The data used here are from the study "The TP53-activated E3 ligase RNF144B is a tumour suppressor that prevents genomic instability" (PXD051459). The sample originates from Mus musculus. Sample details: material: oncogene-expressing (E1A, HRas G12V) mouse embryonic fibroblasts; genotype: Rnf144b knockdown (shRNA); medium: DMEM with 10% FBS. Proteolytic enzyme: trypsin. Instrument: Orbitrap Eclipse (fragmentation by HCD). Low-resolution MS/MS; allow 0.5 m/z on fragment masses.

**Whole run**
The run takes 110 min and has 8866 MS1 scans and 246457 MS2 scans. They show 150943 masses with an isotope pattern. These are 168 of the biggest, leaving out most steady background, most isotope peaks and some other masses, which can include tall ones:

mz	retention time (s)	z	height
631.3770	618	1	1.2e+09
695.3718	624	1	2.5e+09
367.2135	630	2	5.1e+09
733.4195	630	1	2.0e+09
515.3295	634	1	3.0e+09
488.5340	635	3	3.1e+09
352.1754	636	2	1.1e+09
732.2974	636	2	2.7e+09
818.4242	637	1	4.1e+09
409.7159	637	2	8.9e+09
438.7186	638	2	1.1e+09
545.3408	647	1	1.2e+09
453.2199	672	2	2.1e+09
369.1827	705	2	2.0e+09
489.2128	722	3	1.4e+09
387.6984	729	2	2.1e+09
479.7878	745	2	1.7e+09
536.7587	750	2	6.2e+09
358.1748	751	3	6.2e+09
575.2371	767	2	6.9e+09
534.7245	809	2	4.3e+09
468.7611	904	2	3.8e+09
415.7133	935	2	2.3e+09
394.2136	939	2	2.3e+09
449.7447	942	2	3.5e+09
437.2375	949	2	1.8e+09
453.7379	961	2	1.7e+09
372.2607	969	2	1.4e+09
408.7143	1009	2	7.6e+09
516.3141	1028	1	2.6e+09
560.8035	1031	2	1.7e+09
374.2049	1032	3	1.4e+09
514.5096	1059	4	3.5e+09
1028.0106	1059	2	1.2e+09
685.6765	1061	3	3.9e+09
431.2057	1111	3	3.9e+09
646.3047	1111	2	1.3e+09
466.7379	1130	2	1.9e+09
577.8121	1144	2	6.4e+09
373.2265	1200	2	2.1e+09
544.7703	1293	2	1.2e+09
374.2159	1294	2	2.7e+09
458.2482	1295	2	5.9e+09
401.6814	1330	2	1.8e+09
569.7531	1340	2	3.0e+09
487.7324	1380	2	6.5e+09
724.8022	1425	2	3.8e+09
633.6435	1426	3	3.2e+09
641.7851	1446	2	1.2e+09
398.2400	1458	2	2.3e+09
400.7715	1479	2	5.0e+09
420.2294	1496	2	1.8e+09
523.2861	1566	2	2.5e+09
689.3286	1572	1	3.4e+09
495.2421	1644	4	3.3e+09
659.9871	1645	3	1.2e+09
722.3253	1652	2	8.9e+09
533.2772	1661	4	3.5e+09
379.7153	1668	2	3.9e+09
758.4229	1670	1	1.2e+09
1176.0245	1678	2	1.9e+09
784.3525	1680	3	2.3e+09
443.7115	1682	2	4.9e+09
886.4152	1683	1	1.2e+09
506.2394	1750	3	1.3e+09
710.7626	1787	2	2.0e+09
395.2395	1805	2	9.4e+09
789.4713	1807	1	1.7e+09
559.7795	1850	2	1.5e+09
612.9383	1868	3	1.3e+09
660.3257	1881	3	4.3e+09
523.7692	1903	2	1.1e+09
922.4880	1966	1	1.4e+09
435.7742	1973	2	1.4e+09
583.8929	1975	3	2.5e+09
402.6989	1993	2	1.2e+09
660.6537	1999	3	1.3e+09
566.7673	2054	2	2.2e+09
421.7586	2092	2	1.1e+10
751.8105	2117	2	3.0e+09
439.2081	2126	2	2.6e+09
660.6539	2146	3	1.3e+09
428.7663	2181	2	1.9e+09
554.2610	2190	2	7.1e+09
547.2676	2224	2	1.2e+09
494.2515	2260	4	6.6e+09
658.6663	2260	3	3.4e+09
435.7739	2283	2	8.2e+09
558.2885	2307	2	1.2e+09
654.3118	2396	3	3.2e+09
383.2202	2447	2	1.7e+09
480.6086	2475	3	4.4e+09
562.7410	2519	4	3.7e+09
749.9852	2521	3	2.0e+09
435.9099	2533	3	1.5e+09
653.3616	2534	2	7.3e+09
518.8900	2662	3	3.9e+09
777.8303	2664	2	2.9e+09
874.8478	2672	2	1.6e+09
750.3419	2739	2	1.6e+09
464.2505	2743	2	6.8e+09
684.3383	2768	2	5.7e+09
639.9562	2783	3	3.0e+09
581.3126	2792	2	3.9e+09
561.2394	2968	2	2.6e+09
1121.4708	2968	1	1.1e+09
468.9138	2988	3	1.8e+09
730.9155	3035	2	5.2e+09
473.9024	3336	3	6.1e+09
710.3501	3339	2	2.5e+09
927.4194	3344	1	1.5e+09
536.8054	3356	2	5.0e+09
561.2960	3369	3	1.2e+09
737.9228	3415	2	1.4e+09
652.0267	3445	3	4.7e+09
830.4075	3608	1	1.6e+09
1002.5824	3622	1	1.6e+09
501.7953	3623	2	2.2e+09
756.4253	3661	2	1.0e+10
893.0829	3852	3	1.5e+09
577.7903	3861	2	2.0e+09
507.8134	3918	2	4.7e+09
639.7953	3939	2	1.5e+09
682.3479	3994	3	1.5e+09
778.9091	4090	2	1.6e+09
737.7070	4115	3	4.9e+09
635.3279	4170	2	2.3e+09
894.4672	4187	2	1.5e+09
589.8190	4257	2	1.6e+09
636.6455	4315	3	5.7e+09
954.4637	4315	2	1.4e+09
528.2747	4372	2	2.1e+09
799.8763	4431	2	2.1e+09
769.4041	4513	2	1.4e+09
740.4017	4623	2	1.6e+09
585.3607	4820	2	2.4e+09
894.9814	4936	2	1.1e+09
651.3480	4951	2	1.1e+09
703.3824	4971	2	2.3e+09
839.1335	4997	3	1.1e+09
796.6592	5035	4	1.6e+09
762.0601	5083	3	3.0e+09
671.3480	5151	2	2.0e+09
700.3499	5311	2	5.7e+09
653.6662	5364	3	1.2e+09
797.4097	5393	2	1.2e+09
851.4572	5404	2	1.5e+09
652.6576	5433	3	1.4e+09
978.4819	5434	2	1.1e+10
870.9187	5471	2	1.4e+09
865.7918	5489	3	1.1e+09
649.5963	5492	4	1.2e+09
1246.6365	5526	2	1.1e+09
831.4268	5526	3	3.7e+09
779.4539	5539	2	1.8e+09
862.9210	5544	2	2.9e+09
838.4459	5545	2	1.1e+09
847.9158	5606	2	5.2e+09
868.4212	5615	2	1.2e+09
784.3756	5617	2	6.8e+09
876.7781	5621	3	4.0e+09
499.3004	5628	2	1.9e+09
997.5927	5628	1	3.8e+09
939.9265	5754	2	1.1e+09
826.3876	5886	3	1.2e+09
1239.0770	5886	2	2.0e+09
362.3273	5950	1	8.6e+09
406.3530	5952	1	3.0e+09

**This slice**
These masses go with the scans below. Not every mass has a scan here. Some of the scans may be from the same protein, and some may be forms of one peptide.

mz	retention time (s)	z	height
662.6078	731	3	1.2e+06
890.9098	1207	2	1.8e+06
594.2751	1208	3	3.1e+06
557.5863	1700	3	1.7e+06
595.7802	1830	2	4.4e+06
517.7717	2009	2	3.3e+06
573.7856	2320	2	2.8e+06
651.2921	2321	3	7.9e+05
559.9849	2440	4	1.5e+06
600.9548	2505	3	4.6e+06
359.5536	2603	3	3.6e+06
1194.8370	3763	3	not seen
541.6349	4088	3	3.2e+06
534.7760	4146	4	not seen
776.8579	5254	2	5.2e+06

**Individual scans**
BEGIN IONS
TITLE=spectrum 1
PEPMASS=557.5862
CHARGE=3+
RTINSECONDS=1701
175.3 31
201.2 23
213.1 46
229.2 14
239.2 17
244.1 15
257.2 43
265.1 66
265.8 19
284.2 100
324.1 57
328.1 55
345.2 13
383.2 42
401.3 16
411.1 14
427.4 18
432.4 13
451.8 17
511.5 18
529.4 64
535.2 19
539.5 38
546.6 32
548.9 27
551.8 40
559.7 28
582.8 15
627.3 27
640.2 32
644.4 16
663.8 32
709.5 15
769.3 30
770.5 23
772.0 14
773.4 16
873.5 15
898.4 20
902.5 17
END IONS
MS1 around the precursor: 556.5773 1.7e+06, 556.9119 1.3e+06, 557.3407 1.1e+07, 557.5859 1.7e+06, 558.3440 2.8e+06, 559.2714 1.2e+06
Peak identities:
432.4: y(3) +ERK
529.4: y(4) +P
265.1: y(4)(2+)
644.4: y(5) +D
773.4: y(6) +E
902.5: y(7) +E
451.8: y(7)(2+)
640.2: b(5)
769.3: b(6) +E
898.4: b(7) +E
627.3: y(5)-NH3
511.5: b(4) or y(4)-H2O
551.8: parent-H2O(3+)
Top candidate: [Gln->pyro-Glu]-QRGWEEEEDPERK
Confidence: 99%

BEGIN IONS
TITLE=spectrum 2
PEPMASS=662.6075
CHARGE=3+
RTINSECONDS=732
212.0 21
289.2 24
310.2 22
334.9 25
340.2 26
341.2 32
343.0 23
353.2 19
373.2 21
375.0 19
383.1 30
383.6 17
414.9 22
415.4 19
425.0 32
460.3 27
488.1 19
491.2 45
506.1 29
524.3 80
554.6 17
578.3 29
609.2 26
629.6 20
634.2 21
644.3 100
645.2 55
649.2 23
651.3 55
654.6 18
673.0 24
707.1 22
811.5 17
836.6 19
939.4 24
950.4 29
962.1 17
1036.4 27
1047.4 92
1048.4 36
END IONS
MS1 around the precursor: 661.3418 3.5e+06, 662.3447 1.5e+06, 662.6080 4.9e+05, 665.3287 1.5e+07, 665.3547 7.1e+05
Peak identities:
491.2: y(4)
578.3: y(5) +S
950.4: y(8) +NEE
1047.4: y(9) +P
524.3: y(9)(2+)
811.5: y(14)(2+)
629.6: y(16)(3+) +QH
651.3: b(6)
939.4: b(8) +C[Carbamidomethyl]Q
1036.4: b(9) +P
634.2: b(6)-NH3
1048.4: y(9) 13C
Top candidate: VQHN[Deamidated]GNC[Carbamidomethyl]QPNEESPC[Carbamidomethyl]SK
Confidence: 75%
Also possible: VQHNGN[Deamidated]C[Carbamidomethyl]QPNEESPC[Carbamidomethyl]SK (prob. 20%)

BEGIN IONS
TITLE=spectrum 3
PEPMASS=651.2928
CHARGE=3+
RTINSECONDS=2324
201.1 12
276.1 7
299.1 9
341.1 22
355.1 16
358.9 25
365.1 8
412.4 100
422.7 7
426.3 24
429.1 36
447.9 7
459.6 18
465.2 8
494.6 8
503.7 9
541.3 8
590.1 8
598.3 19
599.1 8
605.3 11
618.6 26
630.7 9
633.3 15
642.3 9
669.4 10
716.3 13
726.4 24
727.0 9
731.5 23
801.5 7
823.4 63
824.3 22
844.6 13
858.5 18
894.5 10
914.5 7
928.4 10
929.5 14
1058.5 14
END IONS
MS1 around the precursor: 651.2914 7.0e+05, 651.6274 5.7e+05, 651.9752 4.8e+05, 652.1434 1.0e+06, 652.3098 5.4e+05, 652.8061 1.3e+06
Peak identities:
426.3: y(4)
541.3: y(5) +D
598.3: y(6) +G
669.4: y(7) +A
726.4: y(8) +G
823.4: y(9) +P
412.4: y(9)(2+)
894.5: y(10) +A
447.9: y(10)(2+)
365.1: b(7)(2+)
858.5: b(8) +E
929.5: b(9) +A
465.2: b(9)(2+)
1058.5: b(10) +E
642.3: b(13)(2+) +APG
633.3: b(13)-H2O(2+)
599.1: y(6) 13C
824.3: y(9) 13C
Top candidate: ELGQDGEEAEAPGAGDGPPR
Confidence: 90%

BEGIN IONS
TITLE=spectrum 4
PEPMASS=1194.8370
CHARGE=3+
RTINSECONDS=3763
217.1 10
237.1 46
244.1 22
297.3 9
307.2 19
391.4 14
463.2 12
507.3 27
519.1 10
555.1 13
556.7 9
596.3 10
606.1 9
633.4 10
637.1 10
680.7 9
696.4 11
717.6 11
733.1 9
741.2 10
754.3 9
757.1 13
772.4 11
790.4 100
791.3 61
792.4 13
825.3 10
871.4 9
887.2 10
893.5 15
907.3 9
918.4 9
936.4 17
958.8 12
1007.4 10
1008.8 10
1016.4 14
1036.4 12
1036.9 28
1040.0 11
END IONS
Peak identities:
307.2: y(2) +C[Carbamidomethyl]K
790.4: y(7)
958.8: y(17)(2+)
1007.4: y(18)(2+) +P
596.3: b(5)
754.3: b(7) +AS
772.4: y(7)-H2O
1016.4: y(9)-H2O
463.2: b(4)-H2O
936.4: b(9)-H2O
237.1: a(2)
1036.4: y(19)(2+) or b(10)-NH3
791.3: y(7) 13C
Top candidate: TYDTDASEAVSEIQGPC[Carbamidomethyl]SENHSPAEDPGLSEC[Carbamidomethyl]K as its M+2 isotope
Confidence: 55%
Also possible: none of these (prob. 45%)

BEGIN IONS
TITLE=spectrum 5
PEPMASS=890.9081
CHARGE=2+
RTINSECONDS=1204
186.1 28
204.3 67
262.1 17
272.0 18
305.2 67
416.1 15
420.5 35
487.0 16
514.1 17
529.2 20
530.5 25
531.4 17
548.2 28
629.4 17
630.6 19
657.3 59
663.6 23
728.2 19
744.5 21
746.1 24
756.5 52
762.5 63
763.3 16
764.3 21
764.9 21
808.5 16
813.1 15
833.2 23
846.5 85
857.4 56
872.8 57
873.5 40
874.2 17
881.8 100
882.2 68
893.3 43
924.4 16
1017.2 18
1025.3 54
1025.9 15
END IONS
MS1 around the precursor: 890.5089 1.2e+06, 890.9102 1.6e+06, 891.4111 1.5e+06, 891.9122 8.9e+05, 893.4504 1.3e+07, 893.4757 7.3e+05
Peak identities:
305.2: y(3) +TGK
548.2: y(5) +QD
764.3: y(7) +TD
924.4: y(8) +C[Carbamidomethyl]
1025.3: y(9) +T
813.1: y(15)(2+)
272.0: b(2) +RD
416.1: b(4) +GS
529.2: b(5) +L
657.3: b(6) +Q
756.5: b(7) +V
857.4: b(8) +T
186.1: y(2)-H2O
629.4: a(6)
881.8: parent-H2O(2+)
Top candidate: RDGSLQVTC[Carbamidomethyl]TDQDTGK
Confidence: 99%

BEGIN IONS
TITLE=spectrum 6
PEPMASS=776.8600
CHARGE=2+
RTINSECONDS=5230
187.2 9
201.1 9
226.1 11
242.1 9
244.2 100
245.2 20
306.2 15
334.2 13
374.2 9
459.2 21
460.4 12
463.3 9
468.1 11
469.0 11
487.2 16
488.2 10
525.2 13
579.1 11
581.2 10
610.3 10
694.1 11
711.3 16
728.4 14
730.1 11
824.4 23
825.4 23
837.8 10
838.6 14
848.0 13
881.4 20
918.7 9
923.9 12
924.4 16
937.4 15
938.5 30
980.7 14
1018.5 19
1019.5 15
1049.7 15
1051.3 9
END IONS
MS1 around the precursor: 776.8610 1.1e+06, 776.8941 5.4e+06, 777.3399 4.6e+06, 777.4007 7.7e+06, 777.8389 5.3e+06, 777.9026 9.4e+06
Peak identities:
487.2: y(4)
824.4: b(7)
881.4: b(8) +G
938.5: b(9) +G
244.2: y(2)-NH3
374.2: b(3) or y(3)
Top candidate: EEDSSFEGGGALLNK
Confidence: 90%

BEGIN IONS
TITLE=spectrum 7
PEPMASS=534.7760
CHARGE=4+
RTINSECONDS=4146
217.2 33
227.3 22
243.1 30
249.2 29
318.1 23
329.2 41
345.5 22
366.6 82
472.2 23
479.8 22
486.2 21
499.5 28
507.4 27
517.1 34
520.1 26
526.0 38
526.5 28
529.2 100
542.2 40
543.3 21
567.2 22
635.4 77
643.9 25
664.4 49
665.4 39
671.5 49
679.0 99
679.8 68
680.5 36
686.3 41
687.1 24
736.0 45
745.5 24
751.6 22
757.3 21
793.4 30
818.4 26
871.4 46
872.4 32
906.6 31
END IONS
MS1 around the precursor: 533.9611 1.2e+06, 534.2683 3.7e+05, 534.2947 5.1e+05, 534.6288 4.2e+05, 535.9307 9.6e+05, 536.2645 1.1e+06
Peak identities:
664.4: y(6)
906.6: y(8) +EL
472.2: b(4)
529.2: b(5) +G
818.4: b(8) +SSN[Deamidated]
680.5: b(13)(2+)
567.2: y(5) or y(10)(2+)
Top candidate: SSHC[Carbamidomethyl]GSSN[Deamidated]SVLLELPIGLHK
Confidence: 35%
Also possible: SSHC[Carbamidomethyl]GSSNSVLLELPIGLHK as its M+1 isotope (prob. 15%); none of these (prob. 50%)

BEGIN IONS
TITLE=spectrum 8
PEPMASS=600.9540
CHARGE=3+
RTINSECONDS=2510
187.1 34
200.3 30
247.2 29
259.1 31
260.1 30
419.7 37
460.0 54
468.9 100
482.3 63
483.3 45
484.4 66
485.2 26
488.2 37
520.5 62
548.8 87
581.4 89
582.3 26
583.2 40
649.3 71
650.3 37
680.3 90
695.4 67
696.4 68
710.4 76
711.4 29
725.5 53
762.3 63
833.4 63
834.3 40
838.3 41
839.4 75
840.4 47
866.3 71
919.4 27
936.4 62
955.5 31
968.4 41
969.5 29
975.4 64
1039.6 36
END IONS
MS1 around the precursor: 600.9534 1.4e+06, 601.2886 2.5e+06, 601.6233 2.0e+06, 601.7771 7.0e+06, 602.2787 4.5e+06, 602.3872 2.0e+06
Peak identities:
649.3: y(5)
762.3: y(6) +L
833.4: y(7) +A
482.3: b(4)
581.4: b(5) +V
710.4: b(6) +E
839.4: b(7) +E
968.4: b(8) +E
1039.6: b(9) +A
520.5: b(9)(2+)
582.3: b(5) 13C
650.3: y(5) 13C
711.4: b(6) 13C
834.3: y(7) 13C
840.4: b(7) 13C
969.5: b(8) 13C
Top candidate: RVPEVEEEALEDEEK
Confidence: 99%

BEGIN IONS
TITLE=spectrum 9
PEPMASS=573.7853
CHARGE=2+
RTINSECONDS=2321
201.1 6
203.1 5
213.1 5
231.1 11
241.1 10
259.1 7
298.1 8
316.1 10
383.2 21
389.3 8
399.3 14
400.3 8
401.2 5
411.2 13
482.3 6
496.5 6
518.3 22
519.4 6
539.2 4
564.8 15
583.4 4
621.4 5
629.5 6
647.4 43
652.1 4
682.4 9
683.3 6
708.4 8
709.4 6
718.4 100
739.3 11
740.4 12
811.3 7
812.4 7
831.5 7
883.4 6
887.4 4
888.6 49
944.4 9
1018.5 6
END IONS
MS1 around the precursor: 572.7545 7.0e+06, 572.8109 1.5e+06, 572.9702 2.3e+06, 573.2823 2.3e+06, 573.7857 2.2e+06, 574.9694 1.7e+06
Peak identities:
389.3: y(3) +TLR
518.3: y(4) +E
647.4: y(5) +E
718.4: y(6) +A
831.5: y(7) +L
888.6: y(8) +G
259.1: b(2) +EE
316.1: b(3) +G
241.1: b(2)-H2O
298.1: b(3)-H2O
411.2: b(4)-H2O
482.3: b(5)-H2O
740.4: b(7)-H2O
231.1: a(2)
944.4: a(9)
564.8: parent-H2O(2+)
519.4: y(4) 13C
Top candidate: EEGLAEETLR
Confidence: 99%

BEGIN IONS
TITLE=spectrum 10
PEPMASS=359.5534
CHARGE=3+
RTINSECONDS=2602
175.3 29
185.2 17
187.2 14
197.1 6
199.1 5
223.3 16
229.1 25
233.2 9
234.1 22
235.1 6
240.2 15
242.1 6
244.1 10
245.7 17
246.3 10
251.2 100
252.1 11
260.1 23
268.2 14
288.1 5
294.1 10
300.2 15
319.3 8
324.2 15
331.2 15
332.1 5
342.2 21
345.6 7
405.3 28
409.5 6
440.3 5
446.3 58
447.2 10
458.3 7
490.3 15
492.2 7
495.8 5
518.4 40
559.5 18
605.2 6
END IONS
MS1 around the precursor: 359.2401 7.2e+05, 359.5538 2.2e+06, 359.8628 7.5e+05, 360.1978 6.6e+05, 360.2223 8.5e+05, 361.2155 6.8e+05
Peak identities:
331.2: y(3) +AIK
446.3: y(4) +D
559.5: y(5) +I
251.2: b(2) +LH
405.3: b(4) +PG
518.4: b(5) +I
409.5: b(8)(2+) +IDA
242.1: y(2)-H2O
233.2: b(2)-H2O
260.1: y(2) or b(5)(2+)
447.2: y(4) 13C
Top candidate: LHPGIIDAIK
Confidence: 99%

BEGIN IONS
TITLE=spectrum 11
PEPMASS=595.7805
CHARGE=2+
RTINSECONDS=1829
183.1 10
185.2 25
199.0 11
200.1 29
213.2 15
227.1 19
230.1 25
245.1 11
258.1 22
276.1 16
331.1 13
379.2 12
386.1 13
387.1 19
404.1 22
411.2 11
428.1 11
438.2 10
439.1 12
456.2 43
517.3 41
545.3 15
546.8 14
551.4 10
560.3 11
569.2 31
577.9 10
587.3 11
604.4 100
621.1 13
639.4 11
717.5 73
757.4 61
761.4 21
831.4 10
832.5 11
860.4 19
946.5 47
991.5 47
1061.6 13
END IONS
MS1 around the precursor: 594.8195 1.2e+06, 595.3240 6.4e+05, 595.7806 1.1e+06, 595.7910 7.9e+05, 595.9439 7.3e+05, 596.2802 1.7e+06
Peak identities:
276.1: y(2) +EK
404.1: y(3) +Q
517.3: y(4) +L
604.4: y(5) +S
717.5: y(6) +L
831.4: y(7) +N
946.5: y(8) +N[Deamidated]
1061.6: y(9) +D
245.1: b(2) +ED
258.1: y(2)-H2O
227.1: b(2)-H2O
456.2: b(4)-H2O
569.2: b(5)-H2O
Top candidate: EDN[Deamidated]NLSLQEK
Confidence: 50%
Also possible: EDNN[Deamidated]LSLQEK (prob. 50%)

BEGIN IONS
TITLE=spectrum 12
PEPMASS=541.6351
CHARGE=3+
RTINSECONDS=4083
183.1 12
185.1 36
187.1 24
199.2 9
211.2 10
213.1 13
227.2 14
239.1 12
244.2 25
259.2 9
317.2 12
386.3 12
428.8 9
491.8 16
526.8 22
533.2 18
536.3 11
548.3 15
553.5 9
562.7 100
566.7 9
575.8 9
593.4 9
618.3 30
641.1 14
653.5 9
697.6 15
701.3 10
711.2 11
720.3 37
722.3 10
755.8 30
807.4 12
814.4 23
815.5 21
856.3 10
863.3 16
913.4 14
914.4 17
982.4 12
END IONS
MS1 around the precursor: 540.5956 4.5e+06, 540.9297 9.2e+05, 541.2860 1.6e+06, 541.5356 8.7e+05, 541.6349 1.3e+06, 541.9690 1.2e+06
Peak identities:
317.2: y(3) +GLK
553.5: y(5) +HV
814.4: y(7) +NF
913.4: y(8) +V
562.7: y(10)(2+) +PL
720.3: y(13)(2+) +GEE
755.8: y(14)(2+) +A
185.1: b(2) +LA
526.8: b(10)-H2O(2+)
Top candidate: LAGEEPLVNFHVGLK
Confidence: 99%

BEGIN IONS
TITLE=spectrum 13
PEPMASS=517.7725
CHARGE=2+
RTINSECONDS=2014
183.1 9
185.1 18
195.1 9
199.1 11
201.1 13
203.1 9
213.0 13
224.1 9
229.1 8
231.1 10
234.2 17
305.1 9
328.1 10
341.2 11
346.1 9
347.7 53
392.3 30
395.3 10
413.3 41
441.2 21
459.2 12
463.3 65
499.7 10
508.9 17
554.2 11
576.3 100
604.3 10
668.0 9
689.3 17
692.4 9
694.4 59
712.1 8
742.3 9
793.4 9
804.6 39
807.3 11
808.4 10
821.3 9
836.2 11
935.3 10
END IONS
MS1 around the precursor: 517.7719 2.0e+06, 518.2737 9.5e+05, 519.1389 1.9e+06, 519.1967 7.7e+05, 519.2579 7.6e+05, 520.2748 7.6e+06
Peak identities:
234.2: y(2) +SK
305.1: y(3) +A
392.3: y(4) +S
463.3: y(5) +A
576.3: y(6) +L
689.3: y(7) +I
804.6: y(8) +D
231.1: b(2) +ET
346.1: b(3) +D
459.2: b(4) +I
213.0: b(2)-H2O
328.1: b(3)-H2O
441.2: b(4)-H2O
203.1: a(2)
508.9: parent-H2O(2+)
Top candidate: ETDILASASK
Confidence: 99%

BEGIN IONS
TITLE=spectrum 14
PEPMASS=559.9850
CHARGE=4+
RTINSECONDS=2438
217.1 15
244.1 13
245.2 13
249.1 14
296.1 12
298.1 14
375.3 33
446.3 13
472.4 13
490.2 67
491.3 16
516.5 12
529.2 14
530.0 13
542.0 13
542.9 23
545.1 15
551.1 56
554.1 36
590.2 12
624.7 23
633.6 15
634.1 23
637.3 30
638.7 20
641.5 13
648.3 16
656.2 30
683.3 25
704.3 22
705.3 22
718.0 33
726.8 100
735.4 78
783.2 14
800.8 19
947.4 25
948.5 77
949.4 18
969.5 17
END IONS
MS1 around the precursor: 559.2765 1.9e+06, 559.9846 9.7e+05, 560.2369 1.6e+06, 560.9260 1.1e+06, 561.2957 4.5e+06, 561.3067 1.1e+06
Peak identities:
375.3: y(3) +SIR
490.2: y(4) +D
637.3: y(5) +F
969.5: y(8) +SNM
554.1: y(9)(2+) +H
634.1: y(10)(2+) +C[Carbamidomethyl]
683.3: y(11)(2+) +V
726.8: y(12)(2+) +S
296.1: b(3) +ASH
656.2: b(6) +MND
735.4: b(13)(2+)
800.8: b(14)(2+) +M
718.0: y(12)-H2O(2+)
491.3: y(4) 13C
Top candidate: ASHMNDESVC[Carbamidomethyl]HSNMFDSIR
Confidence: 99%

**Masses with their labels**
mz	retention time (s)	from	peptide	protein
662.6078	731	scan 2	VQHN[Deamidated]GNC[Carbamidomethyl]QPNEESPC[Carbamidomethyl]SK (site uncertain)	Srek1 (or a close relative)
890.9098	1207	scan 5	RDGSLQVTC[Carbamidomethyl]TDQDTGK	Hspa14
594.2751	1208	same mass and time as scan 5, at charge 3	RDGSLQVTC[Carbamidomethyl]TDQDTGK	Hspa14
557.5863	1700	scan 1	[Gln->pyro-Glu]-QRGWEEEEDPERK	Sart1
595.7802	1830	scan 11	EDN[Deamidated]NLSLQEK (site uncertain)	Iqgap1
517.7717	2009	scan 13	ETDILASASK	Rif1
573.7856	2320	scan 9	EEGLAEETLR	Washc4
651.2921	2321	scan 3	ELGQDGEEAEAPGAGDGPPR	Nelfe
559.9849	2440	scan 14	ASHMNDESVC[Carbamidomethyl]HSNMFDSIR	Slfn9
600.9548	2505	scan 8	RVPEVEEEALEDEEK	Sart1
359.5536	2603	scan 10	LHPGIIDAIK	Tor1b
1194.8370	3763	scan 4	TYDTDASEAVSEIQGPC[Carbamidomethyl]SENHSPAEDPGLSEC[Carbamidomethyl]K as its M+2 isotope (uncertain)	Rif1, if the peptide is right
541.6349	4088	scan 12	LAGEEPLVNFHVGLK	Rif1
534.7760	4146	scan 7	SSHC[Carbamidomethyl]GSSN[Deamidated]SVLLELPIGLHK (only a guess)	Arhgap35, if the peptide is right
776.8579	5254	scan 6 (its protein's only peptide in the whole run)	EEDSSFEGGGALLNK	Alpk2 (rests on one peptide)

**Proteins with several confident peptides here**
- Scans 1 and 8: 2 peptides of U4/U6.U5 tri-snRNP-associated protein 1 (Sart1, Q9Z315). These scans cover residues 446-460 and 542-554 of its 806 residues.
- Scans 12 and 13: 2 peptides of Telomere-associated protein RIF1 (Rif1, Q6PR54). These scans cover residues 1761-1775 and 1993-2002 of its 2419 residues. Scan 4 may belong here too.